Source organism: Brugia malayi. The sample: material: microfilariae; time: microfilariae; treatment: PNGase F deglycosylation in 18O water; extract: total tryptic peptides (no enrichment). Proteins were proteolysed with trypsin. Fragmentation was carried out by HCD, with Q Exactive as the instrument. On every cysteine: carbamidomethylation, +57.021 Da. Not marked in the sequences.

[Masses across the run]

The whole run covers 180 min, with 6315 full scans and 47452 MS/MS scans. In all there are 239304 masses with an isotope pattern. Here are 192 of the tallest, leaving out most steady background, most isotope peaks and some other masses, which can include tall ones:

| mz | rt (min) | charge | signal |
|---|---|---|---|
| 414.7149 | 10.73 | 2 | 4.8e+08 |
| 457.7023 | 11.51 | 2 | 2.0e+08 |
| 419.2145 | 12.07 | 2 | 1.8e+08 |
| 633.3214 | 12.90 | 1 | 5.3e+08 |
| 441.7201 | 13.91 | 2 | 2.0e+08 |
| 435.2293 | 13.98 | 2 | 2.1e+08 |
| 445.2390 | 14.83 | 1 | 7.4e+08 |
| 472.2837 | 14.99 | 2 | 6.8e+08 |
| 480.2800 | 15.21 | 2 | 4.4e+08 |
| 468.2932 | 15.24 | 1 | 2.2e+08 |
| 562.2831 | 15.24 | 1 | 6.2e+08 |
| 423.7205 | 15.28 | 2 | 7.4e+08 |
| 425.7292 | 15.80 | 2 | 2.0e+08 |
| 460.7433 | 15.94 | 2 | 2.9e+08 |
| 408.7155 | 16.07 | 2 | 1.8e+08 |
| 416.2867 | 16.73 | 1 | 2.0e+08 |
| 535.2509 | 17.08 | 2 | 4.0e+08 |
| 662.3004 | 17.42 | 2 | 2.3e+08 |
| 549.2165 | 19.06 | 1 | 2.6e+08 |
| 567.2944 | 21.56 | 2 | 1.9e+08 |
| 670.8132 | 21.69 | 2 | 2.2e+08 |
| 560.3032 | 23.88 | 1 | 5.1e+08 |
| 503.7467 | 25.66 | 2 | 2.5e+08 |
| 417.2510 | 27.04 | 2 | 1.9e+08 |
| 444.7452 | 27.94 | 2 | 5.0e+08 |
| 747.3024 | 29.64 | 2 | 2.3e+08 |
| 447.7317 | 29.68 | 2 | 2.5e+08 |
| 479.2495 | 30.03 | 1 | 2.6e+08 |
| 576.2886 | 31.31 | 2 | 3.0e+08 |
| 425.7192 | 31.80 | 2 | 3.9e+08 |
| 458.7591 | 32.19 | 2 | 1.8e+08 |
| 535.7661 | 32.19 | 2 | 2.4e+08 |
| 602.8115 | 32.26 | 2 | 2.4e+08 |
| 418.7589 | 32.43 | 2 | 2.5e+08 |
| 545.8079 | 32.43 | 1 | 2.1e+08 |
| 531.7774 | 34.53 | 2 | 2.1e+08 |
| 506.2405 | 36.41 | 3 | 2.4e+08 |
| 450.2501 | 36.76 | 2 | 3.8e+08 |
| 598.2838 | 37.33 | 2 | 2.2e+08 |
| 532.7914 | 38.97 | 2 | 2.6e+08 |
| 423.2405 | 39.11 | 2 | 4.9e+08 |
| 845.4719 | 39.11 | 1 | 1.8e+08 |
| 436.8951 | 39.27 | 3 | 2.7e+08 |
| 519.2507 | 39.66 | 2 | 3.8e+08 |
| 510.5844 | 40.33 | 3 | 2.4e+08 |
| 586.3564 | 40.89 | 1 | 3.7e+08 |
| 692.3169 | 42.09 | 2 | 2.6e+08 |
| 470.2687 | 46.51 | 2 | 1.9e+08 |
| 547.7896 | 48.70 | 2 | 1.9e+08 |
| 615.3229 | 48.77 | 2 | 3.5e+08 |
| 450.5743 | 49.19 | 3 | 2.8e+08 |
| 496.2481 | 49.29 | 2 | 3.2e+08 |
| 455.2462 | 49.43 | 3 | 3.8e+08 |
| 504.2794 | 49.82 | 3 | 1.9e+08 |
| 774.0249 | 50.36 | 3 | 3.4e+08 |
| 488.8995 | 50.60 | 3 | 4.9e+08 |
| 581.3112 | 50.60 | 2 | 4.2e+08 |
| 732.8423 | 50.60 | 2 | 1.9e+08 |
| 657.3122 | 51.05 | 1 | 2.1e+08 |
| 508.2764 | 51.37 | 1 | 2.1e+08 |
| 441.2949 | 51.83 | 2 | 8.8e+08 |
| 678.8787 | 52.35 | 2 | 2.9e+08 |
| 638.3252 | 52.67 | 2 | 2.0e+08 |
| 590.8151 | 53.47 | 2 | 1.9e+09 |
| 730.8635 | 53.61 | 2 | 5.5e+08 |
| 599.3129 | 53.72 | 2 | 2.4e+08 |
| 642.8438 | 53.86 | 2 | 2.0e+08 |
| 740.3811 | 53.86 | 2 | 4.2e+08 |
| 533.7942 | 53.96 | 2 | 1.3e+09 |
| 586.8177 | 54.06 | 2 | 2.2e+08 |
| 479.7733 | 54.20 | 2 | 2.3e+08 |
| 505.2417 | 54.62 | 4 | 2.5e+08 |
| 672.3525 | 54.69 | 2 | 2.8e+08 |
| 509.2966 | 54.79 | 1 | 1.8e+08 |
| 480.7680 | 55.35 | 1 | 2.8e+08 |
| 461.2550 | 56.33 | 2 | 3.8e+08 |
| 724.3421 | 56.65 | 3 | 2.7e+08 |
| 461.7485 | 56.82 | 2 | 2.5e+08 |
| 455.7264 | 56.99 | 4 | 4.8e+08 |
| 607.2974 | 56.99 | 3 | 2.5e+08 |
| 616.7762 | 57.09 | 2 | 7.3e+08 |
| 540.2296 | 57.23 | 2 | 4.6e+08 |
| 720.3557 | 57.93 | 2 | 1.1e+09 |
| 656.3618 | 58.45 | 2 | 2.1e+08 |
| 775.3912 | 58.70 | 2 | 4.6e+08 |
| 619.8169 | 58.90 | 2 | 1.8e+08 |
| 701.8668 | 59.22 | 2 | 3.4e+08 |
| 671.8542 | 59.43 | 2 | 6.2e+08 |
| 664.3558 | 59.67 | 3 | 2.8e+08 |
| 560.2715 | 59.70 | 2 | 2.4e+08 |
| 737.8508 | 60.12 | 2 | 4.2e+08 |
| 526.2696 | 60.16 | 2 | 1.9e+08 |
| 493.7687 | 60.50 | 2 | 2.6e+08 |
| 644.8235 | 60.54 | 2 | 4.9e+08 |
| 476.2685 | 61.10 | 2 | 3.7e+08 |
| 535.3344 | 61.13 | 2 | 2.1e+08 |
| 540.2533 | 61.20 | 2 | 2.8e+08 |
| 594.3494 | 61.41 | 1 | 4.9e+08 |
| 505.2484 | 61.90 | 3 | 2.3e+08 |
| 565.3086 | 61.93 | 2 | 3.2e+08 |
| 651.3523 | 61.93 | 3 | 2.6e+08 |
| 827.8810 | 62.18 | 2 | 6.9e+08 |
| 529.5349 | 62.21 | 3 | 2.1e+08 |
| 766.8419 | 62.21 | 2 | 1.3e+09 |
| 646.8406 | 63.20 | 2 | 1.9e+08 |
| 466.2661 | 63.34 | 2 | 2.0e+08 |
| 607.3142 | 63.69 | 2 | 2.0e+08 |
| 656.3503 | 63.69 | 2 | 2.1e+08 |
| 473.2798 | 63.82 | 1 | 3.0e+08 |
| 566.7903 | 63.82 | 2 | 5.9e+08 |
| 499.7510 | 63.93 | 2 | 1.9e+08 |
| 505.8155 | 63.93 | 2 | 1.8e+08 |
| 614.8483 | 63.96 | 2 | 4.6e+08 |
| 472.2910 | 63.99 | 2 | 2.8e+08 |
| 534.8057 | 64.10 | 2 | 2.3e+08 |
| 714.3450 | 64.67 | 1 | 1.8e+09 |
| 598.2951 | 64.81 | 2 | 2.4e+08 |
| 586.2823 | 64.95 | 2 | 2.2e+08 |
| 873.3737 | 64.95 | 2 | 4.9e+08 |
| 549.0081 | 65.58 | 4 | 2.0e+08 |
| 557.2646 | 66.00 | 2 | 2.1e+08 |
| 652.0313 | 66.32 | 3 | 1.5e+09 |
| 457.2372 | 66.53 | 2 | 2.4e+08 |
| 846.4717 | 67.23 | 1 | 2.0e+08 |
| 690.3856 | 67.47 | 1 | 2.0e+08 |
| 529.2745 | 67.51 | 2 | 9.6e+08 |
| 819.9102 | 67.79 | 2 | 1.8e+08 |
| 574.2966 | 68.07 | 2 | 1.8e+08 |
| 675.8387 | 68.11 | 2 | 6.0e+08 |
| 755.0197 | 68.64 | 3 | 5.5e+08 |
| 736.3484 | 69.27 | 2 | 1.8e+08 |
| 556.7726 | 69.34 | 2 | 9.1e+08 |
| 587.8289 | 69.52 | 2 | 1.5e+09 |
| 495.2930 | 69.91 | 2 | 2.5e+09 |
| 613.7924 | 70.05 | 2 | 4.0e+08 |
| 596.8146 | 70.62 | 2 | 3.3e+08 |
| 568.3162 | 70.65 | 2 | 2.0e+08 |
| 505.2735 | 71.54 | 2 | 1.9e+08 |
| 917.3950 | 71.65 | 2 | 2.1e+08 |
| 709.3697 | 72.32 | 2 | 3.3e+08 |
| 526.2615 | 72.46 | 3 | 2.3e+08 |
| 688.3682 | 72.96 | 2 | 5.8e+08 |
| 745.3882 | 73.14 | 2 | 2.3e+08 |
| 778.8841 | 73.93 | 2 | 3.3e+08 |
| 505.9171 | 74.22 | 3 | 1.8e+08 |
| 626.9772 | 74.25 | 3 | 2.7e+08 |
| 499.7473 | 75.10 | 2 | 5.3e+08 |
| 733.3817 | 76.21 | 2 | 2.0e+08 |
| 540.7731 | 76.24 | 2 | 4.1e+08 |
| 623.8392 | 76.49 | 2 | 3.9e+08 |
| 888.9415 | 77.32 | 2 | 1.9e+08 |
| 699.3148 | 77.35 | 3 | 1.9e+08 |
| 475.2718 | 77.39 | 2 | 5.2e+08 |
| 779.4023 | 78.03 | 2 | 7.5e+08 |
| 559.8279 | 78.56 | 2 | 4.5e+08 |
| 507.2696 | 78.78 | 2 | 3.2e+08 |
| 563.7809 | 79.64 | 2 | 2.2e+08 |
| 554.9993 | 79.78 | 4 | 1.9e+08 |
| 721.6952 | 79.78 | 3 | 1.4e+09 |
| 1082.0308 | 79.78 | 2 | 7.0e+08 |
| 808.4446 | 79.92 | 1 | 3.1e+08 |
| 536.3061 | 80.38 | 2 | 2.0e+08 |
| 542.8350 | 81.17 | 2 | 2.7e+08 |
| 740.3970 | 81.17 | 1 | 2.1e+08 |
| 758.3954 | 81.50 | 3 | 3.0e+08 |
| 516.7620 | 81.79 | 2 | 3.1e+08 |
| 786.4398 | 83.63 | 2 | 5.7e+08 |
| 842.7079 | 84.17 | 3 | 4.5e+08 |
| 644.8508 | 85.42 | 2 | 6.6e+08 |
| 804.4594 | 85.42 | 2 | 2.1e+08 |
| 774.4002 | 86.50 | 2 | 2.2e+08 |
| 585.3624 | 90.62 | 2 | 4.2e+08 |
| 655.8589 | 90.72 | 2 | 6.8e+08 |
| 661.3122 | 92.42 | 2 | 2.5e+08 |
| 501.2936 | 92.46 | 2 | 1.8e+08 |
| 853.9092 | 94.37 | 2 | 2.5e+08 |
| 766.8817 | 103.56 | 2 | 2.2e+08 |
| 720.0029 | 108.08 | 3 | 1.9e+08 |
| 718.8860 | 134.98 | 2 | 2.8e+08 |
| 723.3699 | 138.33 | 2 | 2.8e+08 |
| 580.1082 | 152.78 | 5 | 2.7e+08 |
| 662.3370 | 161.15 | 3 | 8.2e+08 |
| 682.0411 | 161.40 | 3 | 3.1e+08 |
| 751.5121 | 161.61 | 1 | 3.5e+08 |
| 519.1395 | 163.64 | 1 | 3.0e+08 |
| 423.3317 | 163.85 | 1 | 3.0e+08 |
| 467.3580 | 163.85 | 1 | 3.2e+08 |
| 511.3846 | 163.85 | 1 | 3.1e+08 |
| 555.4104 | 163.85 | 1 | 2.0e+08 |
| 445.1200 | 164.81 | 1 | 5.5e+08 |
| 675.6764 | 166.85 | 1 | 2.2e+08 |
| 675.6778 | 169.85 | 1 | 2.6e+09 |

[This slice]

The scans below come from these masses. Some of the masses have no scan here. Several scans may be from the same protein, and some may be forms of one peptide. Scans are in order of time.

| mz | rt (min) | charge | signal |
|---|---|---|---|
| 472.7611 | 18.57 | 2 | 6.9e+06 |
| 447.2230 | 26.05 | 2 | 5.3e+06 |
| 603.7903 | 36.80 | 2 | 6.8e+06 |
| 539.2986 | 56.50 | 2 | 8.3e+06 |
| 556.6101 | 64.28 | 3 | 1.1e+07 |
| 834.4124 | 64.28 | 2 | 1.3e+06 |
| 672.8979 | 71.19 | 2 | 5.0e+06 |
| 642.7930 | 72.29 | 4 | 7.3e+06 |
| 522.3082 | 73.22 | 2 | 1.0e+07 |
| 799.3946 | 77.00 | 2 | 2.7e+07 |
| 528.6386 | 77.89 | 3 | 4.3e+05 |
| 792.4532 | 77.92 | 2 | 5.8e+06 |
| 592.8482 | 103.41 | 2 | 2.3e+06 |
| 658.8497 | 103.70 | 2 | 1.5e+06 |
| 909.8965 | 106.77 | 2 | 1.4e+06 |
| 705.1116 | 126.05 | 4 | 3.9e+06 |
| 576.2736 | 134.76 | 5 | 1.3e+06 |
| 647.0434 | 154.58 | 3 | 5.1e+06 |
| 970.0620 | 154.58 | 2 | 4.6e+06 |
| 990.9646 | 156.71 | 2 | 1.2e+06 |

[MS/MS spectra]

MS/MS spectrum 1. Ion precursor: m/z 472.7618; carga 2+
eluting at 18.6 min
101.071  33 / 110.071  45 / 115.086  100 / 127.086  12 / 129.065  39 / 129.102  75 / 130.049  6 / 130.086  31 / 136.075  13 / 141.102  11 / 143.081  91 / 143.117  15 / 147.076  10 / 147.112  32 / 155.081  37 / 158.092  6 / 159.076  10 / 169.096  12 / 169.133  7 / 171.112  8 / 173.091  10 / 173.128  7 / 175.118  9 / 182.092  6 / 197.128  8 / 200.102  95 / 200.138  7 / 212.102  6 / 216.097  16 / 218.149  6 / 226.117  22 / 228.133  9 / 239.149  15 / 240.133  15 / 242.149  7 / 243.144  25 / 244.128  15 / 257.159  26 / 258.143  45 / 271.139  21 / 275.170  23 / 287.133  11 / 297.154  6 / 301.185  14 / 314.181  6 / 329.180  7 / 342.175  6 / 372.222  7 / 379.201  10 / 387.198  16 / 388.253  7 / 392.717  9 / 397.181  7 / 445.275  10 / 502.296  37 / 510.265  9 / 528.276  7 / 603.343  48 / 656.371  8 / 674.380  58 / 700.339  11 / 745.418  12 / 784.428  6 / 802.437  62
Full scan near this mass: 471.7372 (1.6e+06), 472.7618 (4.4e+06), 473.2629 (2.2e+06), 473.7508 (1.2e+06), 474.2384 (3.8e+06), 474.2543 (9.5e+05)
Identified fragments: 115.086: a(2), 200.102: b(3), 143.081: b(2), 129.102: y(1)-H2O, 802.437: y(9), 674.380: y(7), 603.343: y(6), 258.143: y(2)-NH3, 129.065: int. AG, 155.081: int. AT-H2O, 502.296: y(5), 101.071: imm Q, 147.112: y(1), 130.086: y(1)-NH3, 257.159: y(2)-H2O, 243.144: a(4), 275.170: y(2), 226.117: int. AAT-H2O, 271.139: b(4), 216.097: int. TGG, 143.117: int. GI-CO, 244.128: int. AAT, 745.418: y(8), 287.133: int. ATGG, 159.076: int. TG, 445.275: y(4), 173.091: int. AT, 228.133: int. GGI, 392.717: y(9)-H2O 2+, 656.371: y(7)-H2O, 171.112: int. GI, 329.180: y(7)-NH3 2+, 388.253: y(3), 242.149: int. IQ, 314.181: a(5), 342.175: b(5), 182.092: b(3)-H2O, 784.428: y(9)-H2O
Possible identities:
1) AAGAATGGIQK (firm)
From: Serine/threonine-protein phosphatase (bma-gsp-1, A0A0J9XZA1)

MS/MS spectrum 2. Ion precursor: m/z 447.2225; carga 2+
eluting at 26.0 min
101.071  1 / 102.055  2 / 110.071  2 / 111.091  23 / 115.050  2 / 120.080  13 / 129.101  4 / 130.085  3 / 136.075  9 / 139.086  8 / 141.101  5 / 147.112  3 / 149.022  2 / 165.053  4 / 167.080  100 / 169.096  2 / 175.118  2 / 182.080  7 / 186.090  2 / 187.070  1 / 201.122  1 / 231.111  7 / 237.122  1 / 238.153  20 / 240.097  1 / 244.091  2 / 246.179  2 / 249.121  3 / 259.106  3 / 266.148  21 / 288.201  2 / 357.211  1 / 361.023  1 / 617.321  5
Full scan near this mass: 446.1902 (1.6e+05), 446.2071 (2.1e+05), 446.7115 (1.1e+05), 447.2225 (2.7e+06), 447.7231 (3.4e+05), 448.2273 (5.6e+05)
Identified fragments: 120.080: imm F, 617.321: y(6), 129.101: y(1)-H2O, 259.106: b(2)-H2O, 147.112: y(1), 130.085: y(1)-NH3, 249.121: a(2), 102.055: a(1), 246.179: y(2), 101.071: imm Q, 357.211: y(3)-NH3
Possible identities:
1) EFGGEQVK (good)
From: Bm4397 (Bm4397, A0A0H5S520)

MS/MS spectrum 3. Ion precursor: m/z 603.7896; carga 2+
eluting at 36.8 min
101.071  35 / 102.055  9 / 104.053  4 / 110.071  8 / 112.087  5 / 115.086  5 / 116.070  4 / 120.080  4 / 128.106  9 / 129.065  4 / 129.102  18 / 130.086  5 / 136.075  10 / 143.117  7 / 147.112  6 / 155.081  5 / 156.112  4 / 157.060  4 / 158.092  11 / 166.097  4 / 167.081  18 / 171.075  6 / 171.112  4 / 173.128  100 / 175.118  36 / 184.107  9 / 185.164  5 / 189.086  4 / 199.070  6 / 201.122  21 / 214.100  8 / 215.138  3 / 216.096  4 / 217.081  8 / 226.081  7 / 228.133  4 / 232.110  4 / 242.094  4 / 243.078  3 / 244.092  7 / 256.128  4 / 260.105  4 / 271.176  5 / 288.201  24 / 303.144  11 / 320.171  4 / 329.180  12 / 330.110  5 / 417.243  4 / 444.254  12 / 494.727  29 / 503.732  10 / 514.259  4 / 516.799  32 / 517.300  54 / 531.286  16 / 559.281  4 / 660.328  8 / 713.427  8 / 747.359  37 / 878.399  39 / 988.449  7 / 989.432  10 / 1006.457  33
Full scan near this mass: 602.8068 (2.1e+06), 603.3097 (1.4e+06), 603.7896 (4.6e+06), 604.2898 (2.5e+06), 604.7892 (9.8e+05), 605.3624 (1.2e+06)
Identified fragments: 173.128: a(2), 878.399: y(7), 747.359: y(6), 175.118: y(1), 101.071: imm Q, 1006.457: y(8), 494.727: y(8)-H2O 2+, 288.201: y(2), 201.122: b(2), 531.286: y(4), 329.180: b(3), 158.092: y(1)-NH3, 989.432: y(8)-NH3, 503.732: y(8) 2+, 102.055: imm E, 660.328: y(5), 217.081: int. SE, 226.081: int. EN-H2O, 244.092: int. EN, 988.449: y(8)-H2O, 199.070: int. SE-H2O, 271.176: y(2)-NH3, 112.087: imm R-NH3, 417.243: y(3), 189.086: int. SE-CO, 514.259: y(4)-NH3, 260.105: int. QM, 104.053: imm M, 228.133: int. VQ, 216.096: int. EN-CO, 232.110: int. QM-CO
Possible identities:
1) TVQMSENEIR (good)
From: Serine/threonine-protein phosphatase (bma-gsp-1, A0A0J9XZA1)

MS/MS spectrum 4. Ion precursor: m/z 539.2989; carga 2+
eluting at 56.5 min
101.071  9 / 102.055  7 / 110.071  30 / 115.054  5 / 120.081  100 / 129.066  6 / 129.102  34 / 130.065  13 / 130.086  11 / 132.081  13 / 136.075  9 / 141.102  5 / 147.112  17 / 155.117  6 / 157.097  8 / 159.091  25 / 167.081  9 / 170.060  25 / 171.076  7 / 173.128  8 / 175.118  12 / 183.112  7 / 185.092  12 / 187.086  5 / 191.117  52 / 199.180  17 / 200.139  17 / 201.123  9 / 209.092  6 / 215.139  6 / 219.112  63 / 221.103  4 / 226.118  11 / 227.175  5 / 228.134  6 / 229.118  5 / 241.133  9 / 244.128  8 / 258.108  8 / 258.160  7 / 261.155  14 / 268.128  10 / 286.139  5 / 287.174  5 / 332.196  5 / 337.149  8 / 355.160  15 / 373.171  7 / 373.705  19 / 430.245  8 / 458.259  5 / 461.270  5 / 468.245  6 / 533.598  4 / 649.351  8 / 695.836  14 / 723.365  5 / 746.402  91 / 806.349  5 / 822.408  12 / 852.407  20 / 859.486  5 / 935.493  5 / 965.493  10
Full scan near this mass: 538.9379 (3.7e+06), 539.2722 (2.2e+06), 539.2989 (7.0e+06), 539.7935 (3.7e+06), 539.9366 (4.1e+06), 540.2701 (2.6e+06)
Identified fragments: 120.081: imm F, 746.402: y(7), 219.112: b(2), 191.117: a(2), 129.102: y(1)-H2O, 373.705: y(7) 2+, 200.139: int. IN-CO, 147.112: y(1), 261.155: y(2), 185.092: int. PS, 130.086: y(1)-NH3, 268.128: int. PST-H2O, 167.081: int. PS-H2O, 201.123: int. SI, 649.351: y(6), 157.097: int. PS-CO, 430.245: y(8) 2+, 173.128: int. SI-CO, 244.128: y(2)-NH3, 183.112: int. SI-H2O, 373.171: int. PSTS, 228.134: int. IN, 859.486: y(8), 332.196: b(3), 461.270: y(4), 286.139: int. PST
Possible identities:
1) FAIPSTSINK (firm)
From: Bm150 (Bm150, A0A0K0J1W9)

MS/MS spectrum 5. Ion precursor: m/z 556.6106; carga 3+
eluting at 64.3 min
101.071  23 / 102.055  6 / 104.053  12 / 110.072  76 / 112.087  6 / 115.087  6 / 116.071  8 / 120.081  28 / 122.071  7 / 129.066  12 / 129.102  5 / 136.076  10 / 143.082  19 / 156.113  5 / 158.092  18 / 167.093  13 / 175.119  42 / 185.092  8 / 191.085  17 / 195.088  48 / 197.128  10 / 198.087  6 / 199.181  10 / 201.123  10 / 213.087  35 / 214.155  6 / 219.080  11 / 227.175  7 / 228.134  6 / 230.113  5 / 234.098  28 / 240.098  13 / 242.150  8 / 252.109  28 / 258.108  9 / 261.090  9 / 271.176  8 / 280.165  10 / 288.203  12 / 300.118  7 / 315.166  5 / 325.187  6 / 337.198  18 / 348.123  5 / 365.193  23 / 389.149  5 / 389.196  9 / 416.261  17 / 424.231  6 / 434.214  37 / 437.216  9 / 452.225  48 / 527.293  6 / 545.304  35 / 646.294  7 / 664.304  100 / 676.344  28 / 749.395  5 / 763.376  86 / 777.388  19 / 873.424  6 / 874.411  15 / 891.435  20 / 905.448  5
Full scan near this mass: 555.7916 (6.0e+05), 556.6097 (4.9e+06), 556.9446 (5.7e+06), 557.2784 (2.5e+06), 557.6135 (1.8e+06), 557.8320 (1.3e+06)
Identified fragments: 664.304: b(7), 763.376: y(6), 110.072: imm H, 195.088: b(2), 452.225: b(5), 175.119: y(1), 434.214: b(5)-H2O, 213.087: int. PD, 545.304: y(4), 252.109: b(3), 676.344: y(5), 234.098: b(3)-H2O, 101.071: imm Q, 365.193: b(4), 891.435: y(7), 777.388: b(8), 337.198: a(4), 158.092: y(1)-NH3, 191.085: int. SM-CO, 416.261: y(3), 874.411: y(7)-NH3, 167.093: a(2), 240.098: int. EQ-H2O, 104.053: imm M, 288.203: y(2), 219.080: int. SM, 201.123: int. LS, 437.216: y(7)-H2O 2+, 261.090: int. ME, 389.196: b(8) 2+, 258.108: int. EQ, 242.150: int. LQ, 271.176: y(2)-NH3, 185.092: int. SP, 300.118: int. SPD, 646.294: b(7)-H2O, 424.231: a(5), 873.424: y(7)-H2O, 527.293: y(4)-H2O, 112.087: imm R-NH3, 228.134: int. GGL, 214.155: int. LQ-CO, 102.055: imm E, 749.395: a(8), 905.448: b(9), 348.123: int. SME, 315.166: int. GGLS, 389.149: int. MEQ, 230.113: int. EQ-CO
Possible identities:
1) HGGLSPDLQSMEQIR (firm)
From: a variant or close relative of Serine/threonine-protein phosphatase (bma-gsp-1, A0A0J9XZA1)

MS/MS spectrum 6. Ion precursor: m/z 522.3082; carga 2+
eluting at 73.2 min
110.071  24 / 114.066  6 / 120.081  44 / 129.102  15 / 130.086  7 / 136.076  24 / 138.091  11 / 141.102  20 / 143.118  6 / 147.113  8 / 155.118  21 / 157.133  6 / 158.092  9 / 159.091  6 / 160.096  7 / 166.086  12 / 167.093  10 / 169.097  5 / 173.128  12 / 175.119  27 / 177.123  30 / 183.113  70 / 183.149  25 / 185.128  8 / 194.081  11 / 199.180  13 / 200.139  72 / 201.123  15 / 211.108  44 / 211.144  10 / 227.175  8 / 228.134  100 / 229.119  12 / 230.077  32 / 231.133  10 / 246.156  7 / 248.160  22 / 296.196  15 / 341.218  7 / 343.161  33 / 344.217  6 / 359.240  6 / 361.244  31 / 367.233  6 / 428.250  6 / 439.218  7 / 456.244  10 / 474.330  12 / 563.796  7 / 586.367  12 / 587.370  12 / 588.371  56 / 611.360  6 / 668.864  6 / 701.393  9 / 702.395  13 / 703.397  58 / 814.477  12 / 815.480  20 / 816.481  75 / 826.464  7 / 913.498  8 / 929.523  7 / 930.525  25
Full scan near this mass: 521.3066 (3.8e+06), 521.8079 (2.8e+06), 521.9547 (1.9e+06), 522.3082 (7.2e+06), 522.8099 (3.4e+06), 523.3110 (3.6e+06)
Identified fragments: 228.134: b(2), 816.481: y(7), 200.139: a(2), 703.397: y(6), 211.108: b(2)-NH3, 343.161: int. QVD, 361.244: y(3), 248.160: y(2), 129.102: y(1)-H2O, 456.244: int. LQVD, 231.133: y(2)-NH3, 147.113: y(1), 130.086: y(1)-NH3, 341.218: b(3), 344.217: y(3)-NH3
Possible identities:
1) NLLQVDLTK (fair)
From: cAMP-dependent protein kinase catalytic subunit (Bma-kin-1, A0A4E9FJ30), if the peptide is right

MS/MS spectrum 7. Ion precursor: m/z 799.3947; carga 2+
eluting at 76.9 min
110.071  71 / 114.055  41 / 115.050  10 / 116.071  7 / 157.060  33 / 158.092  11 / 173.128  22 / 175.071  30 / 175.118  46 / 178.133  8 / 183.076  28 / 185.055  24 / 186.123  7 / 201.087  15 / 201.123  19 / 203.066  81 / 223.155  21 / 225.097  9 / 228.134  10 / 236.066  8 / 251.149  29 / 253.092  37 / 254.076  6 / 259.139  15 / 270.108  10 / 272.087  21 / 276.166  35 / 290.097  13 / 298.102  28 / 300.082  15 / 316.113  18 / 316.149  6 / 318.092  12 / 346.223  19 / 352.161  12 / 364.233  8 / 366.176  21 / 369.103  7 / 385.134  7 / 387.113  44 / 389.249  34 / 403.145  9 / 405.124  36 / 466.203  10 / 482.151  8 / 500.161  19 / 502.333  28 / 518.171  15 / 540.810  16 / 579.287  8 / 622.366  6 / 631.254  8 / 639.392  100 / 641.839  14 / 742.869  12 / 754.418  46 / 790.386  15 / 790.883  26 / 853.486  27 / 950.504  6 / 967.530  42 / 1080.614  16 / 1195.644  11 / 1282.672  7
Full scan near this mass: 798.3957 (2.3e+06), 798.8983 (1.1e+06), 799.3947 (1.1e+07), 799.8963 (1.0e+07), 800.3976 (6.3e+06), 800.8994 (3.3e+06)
Identified fragments: 639.392: y(5), 203.066: int. SD, 110.071: imm H, 754.418: y(6), 175.118: y(1), 967.530: y(8), 114.055: b(1), 253.092: int. DH, 405.124: int. SDSD, 276.166: y(2), 389.249: y(3), 175.071: int. SD-CO, 251.149: int. HL, 298.102: b(3)-H2O, 183.076: b(2)-H2O, 502.333: y(4), 853.486: y(7), 790.883: prec-NH3 2+, 185.055: int. SD-H2O, 366.176: int. DHL, 272.087: int. SDS-H2O, 223.155: int. HL-CO, 500.161: b(5)-H2O, 316.113: b(3), 1080.614: y(9), 540.810: y(9) 2+, 790.386: prec-H2O 2+, 259.139: y(2)-NH3, 518.171: b(5), 300.082: int. DSD-H2O, 201.087: b(2), 641.839: y(11) 2+, 290.097: int. SDS, 742.869: y(13) 2+, 318.092: int. DSD, 352.161: int. VDH, 158.092: y(1)-NH3, 1195.644: y(10), 228.134: int. LN, 466.203: int. NVDH, 403.145: b(4), 225.097: int. DH-CO, 631.254: b(6), 364.233: int. HLI, 1282.672: y(11), 385.134: b(4)-H2O, 622.366: y(5)-NH3, 316.149: int. SDL, 950.504: y(8)-NH3
Possible identities:
1) [Acetyl]-ASDSDLNVDHLITR (firm)
From: Serine/threonine-protein phosphatase (bma-gsp-1, A0A0J9XZA1)

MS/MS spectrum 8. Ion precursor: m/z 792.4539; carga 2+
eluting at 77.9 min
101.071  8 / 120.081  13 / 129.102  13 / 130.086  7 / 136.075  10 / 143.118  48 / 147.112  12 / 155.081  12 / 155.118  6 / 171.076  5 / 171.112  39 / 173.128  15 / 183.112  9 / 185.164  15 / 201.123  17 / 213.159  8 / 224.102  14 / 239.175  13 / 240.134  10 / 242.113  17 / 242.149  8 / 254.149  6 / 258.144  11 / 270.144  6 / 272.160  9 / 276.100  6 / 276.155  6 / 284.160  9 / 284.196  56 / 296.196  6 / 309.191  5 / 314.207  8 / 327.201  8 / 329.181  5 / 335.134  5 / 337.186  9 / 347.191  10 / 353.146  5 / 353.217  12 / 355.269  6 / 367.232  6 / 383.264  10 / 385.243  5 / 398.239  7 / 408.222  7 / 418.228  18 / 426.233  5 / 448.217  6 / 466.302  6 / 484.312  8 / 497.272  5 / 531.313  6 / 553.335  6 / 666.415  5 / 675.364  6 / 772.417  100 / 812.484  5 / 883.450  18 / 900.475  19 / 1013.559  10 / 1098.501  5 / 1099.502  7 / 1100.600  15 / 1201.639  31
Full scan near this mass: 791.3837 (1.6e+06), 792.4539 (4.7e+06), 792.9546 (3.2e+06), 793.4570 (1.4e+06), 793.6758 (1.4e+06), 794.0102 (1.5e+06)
Identified fragments: 772.417: y(8), 284.196: b(3), 143.118: a(2), 171.112: b(2), 1201.639: y(12), 900.475: y(9), 883.450: y(9)-NH3, 418.228: y(4), 242.113: int. PGS, 201.123: int. VT, 185.164: int. LV-CO, 1100.600: y(11), 173.128: int. VT-CO, 224.102: int. PGS-H2O, 129.102: y(1)-H2O, 147.112: y(1), 155.081: int. PG, 258.144: y(2)-H2O, 1013.559: y(10), 383.264: b(4), 347.191: y(3), 183.112: int. VT-H2O, 272.160: int. SIA, 101.071: imm Q, 213.159: int. LV, 484.312: b(5), 314.207: int. LVT, 242.149: int. LQ, 130.086: y(1)-NH3, 254.149: int. SIA-H2O, 553.335: b(6)-H2O, 466.302: b(5)-H2O, 355.269: a(4), 276.155: y(2), 675.364: y(7), 531.313: y(5), 296.196: int. LVT-H2O, 812.484: b(8), 497.272: int. PGSIAA, 329.181: y(3)-H2O, 666.415: b(7)-H2O, 426.233: int. SLQP
Possible identities:
1) GILVTSLQPGSIAAEK (firm)
From: PDZ domain containing protein (Bm2889, A0A4E9FKG1)

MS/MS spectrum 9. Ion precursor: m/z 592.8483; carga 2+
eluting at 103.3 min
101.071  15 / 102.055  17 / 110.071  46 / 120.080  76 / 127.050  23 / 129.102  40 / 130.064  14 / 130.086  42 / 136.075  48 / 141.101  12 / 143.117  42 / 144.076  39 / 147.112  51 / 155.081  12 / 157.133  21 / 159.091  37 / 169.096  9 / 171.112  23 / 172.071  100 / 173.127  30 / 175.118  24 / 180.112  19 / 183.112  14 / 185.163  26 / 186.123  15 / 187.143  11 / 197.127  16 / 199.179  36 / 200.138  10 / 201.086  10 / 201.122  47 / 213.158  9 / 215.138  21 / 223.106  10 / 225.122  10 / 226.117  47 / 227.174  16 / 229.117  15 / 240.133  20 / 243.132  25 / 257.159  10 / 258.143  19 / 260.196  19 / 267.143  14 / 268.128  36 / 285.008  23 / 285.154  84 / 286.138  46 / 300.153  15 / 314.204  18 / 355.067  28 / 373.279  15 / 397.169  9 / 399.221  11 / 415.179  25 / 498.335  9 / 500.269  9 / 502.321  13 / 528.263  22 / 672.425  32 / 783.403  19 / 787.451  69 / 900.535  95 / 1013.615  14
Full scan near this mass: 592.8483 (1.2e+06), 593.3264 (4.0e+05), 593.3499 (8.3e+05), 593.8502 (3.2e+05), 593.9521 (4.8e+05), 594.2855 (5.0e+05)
Identified fragments: 172.071: b(2), 900.535: y(8), 285.154: b(3), 787.451: y(7), 147.112: y(1), 286.138: int. LDG, 130.086: y(1)-NH3, 129.102: y(1)-H2O, 144.076: a(2), 268.128: b(3)-NH3, 672.425: y(6), 415.179: int. DGLE, 260.196: y(2), 102.055: imm E, 300.153: int. GLE, 373.279: y(3), 267.143: b(3)-H2O, 1013.615: y(9), 502.321: y(4), 399.221: int. GLLD, 257.159: a(3)
Possible identities:
1) NGLLDGLELIK (firm)
From: Bm4397 (Bm4397, A0A0H5S520)

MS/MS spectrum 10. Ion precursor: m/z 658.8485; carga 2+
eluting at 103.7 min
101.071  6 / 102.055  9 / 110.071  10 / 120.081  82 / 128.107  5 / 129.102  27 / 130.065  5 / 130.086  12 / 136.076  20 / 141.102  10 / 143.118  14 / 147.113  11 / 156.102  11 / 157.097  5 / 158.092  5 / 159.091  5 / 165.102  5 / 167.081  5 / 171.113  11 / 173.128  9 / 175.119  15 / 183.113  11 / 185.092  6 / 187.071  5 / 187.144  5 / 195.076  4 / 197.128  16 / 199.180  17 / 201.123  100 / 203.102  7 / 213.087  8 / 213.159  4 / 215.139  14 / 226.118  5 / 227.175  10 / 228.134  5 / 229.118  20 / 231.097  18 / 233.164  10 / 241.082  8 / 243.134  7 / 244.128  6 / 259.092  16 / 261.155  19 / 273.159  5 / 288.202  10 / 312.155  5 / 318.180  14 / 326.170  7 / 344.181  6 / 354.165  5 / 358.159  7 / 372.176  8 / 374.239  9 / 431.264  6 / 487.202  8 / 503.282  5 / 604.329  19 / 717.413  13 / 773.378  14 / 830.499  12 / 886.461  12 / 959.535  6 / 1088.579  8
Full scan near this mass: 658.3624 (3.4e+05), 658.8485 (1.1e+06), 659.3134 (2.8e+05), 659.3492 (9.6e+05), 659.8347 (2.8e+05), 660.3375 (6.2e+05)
Identified fragments: 201.123: a(2), 129.102: y(1)-H2O, 229.118: b(2), 261.155: y(2), 604.329: y(5), 717.413: y(6), 130.086: y(1)-NH3, 830.499: y(7), 147.113: y(1), 102.055: imm E, 374.239: y(3), 487.202: b(4), 1088.579: y(9), 372.176: int. IEE, 358.159: b(3), 326.170: int. LTE-H2O, 959.535: y(8), 344.181: int. LTE, 244.128: y(2)-NH3, 354.165: int. IEE-H2O, 503.282: y(4)
Possible identities:
1) DIEELLTEINK (firm)
From: BMA-NST-1, isoform e (Bm4727, A0A4E9FDL9)

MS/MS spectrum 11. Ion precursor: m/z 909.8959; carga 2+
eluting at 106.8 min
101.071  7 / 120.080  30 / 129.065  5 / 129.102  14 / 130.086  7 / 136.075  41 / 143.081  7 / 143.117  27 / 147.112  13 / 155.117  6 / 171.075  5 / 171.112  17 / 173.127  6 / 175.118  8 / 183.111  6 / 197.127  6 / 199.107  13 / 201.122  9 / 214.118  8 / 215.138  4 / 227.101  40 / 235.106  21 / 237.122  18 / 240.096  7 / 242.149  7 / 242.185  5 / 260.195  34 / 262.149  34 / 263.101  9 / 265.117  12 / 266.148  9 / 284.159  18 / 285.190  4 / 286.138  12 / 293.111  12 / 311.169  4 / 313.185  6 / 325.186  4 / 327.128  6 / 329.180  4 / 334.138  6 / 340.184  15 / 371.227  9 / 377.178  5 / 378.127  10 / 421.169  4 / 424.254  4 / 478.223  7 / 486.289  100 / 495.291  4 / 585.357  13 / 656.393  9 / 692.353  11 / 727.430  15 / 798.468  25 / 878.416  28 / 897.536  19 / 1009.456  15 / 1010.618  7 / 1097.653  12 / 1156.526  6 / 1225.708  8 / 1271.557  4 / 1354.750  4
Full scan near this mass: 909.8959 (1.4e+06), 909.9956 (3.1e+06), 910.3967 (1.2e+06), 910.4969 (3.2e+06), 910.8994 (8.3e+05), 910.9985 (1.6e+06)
Identified fragments: 262.149: y(2), 120.080: imm F, 878.416: y(8), 143.117: a(2), 171.112: b(2), 1009.456: y(9), 286.138: b(3), 692.353: y(6), 378.127: int. DFD, 175.118: y(1), 478.223: y(4), 1156.526: y(10), 377.178: y(3), 1271.557: y(11)
Possible identities:
1) GLDFDDFMGETITDSR (firm)
From: Bm2684 (bma-ttr-5.1, A0A0K0J707)
Apparently also in the isolation window: LSTYEQSLVAAAVPELK (2+, m/z 909.99): 147.112: y(1), 201.122: b(2), 260.195: y(2), 486.289: y(4), 585.357: y(5), 656.393: y(6), 727.430: y(7), 798.468: y(8), 897.536: y(9), 1010.618: y(10), 1097.653: y(11), 1225.708: y(12), 1354.750: y(13)

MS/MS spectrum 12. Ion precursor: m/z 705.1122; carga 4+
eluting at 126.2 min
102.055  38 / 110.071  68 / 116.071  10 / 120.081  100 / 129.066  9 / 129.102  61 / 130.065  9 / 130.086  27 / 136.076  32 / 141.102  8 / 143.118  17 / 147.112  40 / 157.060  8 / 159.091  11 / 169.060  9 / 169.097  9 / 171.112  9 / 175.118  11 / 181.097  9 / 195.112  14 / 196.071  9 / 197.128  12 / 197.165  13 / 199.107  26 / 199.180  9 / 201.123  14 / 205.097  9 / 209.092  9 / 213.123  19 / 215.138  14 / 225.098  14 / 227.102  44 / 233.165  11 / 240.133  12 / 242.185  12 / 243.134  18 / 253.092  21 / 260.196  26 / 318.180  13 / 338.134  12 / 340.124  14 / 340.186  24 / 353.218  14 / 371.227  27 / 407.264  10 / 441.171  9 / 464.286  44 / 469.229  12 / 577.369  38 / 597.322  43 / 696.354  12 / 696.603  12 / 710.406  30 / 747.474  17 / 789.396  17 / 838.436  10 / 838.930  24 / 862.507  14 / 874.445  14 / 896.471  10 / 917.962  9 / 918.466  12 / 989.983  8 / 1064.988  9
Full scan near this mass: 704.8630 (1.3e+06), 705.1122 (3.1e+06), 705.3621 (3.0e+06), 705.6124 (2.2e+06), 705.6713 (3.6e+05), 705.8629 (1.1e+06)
Identified fragments: none made
Possible identities: no reliable match

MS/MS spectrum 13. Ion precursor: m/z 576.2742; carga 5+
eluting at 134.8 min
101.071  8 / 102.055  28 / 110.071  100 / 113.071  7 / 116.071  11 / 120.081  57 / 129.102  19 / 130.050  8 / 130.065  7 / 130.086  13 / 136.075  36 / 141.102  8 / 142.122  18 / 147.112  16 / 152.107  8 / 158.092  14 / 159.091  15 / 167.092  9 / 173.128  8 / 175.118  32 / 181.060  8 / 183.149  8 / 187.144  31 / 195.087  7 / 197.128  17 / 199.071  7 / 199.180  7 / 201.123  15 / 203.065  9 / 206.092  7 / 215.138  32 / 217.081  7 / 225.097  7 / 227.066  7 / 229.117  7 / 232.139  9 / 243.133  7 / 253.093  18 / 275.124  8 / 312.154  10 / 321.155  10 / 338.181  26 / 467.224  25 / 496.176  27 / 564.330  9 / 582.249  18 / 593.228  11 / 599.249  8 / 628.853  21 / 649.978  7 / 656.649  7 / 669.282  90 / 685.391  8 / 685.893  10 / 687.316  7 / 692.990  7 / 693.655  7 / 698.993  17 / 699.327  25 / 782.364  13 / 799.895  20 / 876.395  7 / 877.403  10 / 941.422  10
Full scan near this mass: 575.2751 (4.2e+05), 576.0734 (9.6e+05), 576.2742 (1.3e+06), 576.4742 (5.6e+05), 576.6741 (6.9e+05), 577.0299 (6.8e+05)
Identified fragments: 110.071: imm H, 669.282: y(5), 136.075: imm Y, 175.118: y(1), 215.138: b(2), 187.144: a(2), 102.055: imm E, 338.181: y(2), 699.327: b(19) 3+ M+1, 467.224: y(3), 582.249: y(4), 253.093: int. DH, 698.993: b(19) 3+, 197.128: b(2)-H2O, 159.091: imm W, 201.123: int. SL, 158.092: y(1)-NH3, 782.364: y(6), 321.155: y(2)-NH3, 203.065: int. SD, 173.128: int. SL-CO, 275.124: int. HH, 225.097: int. DH-CO, 243.133: int. EL
Possible identities:
1) LTSSLVTHHHWDHAGATNELSDEYR via the M+1 peak (good)
From: hydroxyacylglutathione hydrolase (Bm6299, A0A0H5SB73)

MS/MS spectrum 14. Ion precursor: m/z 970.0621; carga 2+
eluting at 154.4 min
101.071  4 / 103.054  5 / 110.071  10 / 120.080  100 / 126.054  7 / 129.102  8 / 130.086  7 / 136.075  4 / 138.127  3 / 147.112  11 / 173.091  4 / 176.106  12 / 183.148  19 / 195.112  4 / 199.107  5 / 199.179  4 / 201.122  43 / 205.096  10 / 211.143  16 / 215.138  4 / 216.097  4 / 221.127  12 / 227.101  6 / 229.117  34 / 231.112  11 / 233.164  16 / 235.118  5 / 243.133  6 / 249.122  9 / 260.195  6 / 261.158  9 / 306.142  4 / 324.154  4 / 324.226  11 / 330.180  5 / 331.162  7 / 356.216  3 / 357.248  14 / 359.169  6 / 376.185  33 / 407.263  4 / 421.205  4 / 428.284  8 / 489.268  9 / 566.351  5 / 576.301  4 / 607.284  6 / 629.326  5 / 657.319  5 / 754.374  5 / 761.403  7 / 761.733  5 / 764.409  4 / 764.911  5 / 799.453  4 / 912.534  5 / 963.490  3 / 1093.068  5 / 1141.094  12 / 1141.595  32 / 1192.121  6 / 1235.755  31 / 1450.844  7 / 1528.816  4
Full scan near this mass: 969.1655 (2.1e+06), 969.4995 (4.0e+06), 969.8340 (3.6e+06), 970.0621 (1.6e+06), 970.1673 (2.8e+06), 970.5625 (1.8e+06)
Identified fragments: 120.080: imm F, 201.122: a(2), 229.117: b(2), 376.185: b(3), 1235.755: y(11), 183.148: int. PI-CO, 211.143: int. PI, 233.164: int. IF-CO, 357.248: y(3), 324.226: int. PIL, 147.112: y(1), 261.158: int. IF, 489.268: b(4), 129.102: y(1)-H2O, 428.284: y(4), 1450.844: y(13), 130.086: y(1)-NH3, 243.133: int. LE, 260.195: y(2), 566.351: int. PILLE, 912.534: y(8), 215.138: int. LE-CO, 216.097: int. SQ, 799.453: y(7), 101.071: imm Q, 576.301: b(5), 356.216: int. LLE
Possible identities:
1) DIFLSQPILLELEAPLK (firm)
From: Serine/threonine-protein phosphatase (bma-gsp-1, A0A0J9XZA1)

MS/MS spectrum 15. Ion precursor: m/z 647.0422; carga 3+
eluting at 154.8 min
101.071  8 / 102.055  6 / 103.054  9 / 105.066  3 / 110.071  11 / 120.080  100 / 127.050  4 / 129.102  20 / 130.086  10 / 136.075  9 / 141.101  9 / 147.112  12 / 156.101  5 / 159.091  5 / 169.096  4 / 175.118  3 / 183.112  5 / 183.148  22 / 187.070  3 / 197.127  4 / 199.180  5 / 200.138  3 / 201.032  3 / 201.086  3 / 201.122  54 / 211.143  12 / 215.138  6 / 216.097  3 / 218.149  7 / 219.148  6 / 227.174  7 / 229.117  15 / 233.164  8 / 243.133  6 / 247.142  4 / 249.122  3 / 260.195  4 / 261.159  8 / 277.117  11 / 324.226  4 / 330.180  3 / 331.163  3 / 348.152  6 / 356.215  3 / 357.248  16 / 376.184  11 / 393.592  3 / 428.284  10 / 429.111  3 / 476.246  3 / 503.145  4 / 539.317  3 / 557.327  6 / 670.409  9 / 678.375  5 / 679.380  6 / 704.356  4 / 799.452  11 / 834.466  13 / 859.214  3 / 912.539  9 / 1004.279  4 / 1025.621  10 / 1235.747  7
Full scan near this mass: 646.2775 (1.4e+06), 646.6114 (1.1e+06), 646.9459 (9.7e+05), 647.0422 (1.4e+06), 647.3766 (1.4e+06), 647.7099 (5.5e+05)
Same neutral mass as scan 14, at another charge and at about the same time. Shared peaks include scan 14's b(3), y(1), y(2), y(3), y(4), y(7), y(8) and y(11).
Identified fragments: 120.080: imm F, 201.122: a(2), 183.148: int. PI-CO, 129.102: y(1)-H2O, 357.248: y(3), 229.117: b(2), 147.112: y(1), 211.143: int. PI, 799.452: y(7), 376.184: b(3), 428.284: y(4), 130.086: y(1)-NH3, 1025.621: y(9), 141.101: int. AP-CO, 912.539: y(8), 670.409: y(6), 101.071: imm Q, 233.164: int. IF-CO, 261.159: int. IF, 1235.747: y(11), 227.174: int. IL, 243.133: int. LE, 102.055: imm E, 215.138: int. LE-CO, 557.327: y(5), 199.180: int. IL-CO, 324.226: int. PIL, 169.096: int. AP, 260.195: y(2), 704.356: b(6), 356.215: int. LLE, 201.086: int. EA, 216.097: int. SQ, 476.246: int. FLSQ, 539.317: y(5)-H2O
Possible identities:
1) DIFLSQPILLELEAPLK (firm)
From: Serine/threonine-protein phosphatase (bma-gsp-1, A0A0J9XZA1)

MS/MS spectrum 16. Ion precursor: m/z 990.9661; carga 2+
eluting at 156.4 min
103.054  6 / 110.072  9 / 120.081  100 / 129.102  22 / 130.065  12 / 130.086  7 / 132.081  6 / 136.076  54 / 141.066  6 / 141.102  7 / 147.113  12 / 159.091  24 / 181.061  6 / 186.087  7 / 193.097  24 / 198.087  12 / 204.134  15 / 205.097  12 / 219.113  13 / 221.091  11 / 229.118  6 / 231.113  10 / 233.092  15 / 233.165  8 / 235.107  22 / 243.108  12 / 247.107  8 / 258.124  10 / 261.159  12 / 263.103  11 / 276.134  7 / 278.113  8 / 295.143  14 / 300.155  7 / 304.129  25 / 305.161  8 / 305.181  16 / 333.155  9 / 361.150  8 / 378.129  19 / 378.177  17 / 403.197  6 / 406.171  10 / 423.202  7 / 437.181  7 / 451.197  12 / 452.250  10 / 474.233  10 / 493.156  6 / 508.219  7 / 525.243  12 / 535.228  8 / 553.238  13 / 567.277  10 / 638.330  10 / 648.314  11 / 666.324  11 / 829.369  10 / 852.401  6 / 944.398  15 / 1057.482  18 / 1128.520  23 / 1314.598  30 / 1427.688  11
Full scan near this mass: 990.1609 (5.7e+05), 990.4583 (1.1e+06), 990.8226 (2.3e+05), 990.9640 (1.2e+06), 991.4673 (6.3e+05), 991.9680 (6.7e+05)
Identified fragments: none made
Possible identities: no confident match
Several fragments fit a peptide of similar m/z: GYGGAFIWALDFDDFTGK (2+, m/z 990.46): 147.113: y(1), 204.134: y(2), 221.091: b(2), 278.113: b(3), 305.181: y(3), 406.171: b(5), 452.250: y(4), 553.238: b(6), 567.277: y(5), 666.324: b(7), 829.369: y(7), 852.401: b(8), 944.398: y(8), 1057.482: y(9), 1128.520: y(10), 1314.598: y(11), 1427.688: y(12)

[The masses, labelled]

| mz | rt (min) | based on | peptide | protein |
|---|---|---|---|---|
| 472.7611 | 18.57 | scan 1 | AAGAATGGIQK | bma-gsp-1 |
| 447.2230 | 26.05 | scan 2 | EFGGEQVK | Bm4397 (A0A0H5S520) |
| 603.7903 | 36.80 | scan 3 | TVQMSENEIR | bma-gsp-1 |
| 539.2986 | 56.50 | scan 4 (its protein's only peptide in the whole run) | FAIPSTSINK | Bm150 (rests on one peptide) |
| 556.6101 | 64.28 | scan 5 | HGGLSPDLQSMEQIR | a variant or close relative of bma-gsp-1 |
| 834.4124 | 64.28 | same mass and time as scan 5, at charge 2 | HGGLSPDLQSMEQIR | a variant or close relative of bma-gsp-1 |
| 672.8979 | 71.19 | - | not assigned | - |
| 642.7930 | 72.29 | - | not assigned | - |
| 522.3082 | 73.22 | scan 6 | NLLQVDLTK (uncertain) | Bma-kin-1, if the peptide is right |
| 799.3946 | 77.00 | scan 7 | [Acetyl]-ASDSDLNVDHLITR | bma-gsp-1 |
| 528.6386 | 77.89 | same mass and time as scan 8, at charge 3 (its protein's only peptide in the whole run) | GILVTSLQPGSIAAEK | PDZ domain containing protein (A0A4E9FKG1) (rests on one peptide) |
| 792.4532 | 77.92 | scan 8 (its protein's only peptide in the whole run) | GILVTSLQPGSIAAEK | PDZ domain containing protein (A0A4E9FKG1) (rests on one peptide) |
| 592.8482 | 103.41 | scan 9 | NGLLDGLELIK | Bm4397 (A0A0H5S520) |
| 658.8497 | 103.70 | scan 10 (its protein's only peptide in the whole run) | DIEELLTEINK | BMA-NST-1, isoform e (A0A4E9FDL9) (rests on one peptide) |
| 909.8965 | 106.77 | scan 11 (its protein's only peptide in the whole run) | GLDFDDFMGETITDSR | bma-ttr-5.1 (rests on one peptide) |
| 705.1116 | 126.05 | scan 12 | not assigned | - |
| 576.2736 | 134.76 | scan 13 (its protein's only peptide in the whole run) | LTSSLVTHHHWDHAGATNELSDEYR via the M+1 peak | hydroxyacylglutathione hydrolase (A0A0H5SB73) (rests on one peptide) |
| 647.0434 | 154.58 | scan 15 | DIFLSQPILLELEAPLK | bma-gsp-1 |
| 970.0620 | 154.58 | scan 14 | DIFLSQPILLELEAPLK | bma-gsp-1 |
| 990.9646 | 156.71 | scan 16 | not assigned | - |

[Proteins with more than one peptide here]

- Scans 1, 3, 5, 7, 14 and 15: 5 peptides of Serine/threonine-protein phosphatase (bma-gsp-1, A0A0J9XZA1) or of its close relatives.
- Scans 2 and 9: 2 peptides of Bm4397 (Bm4397, A0A0H5S520). These scans cover residues 74-81 and 118-128 of its 207 residues.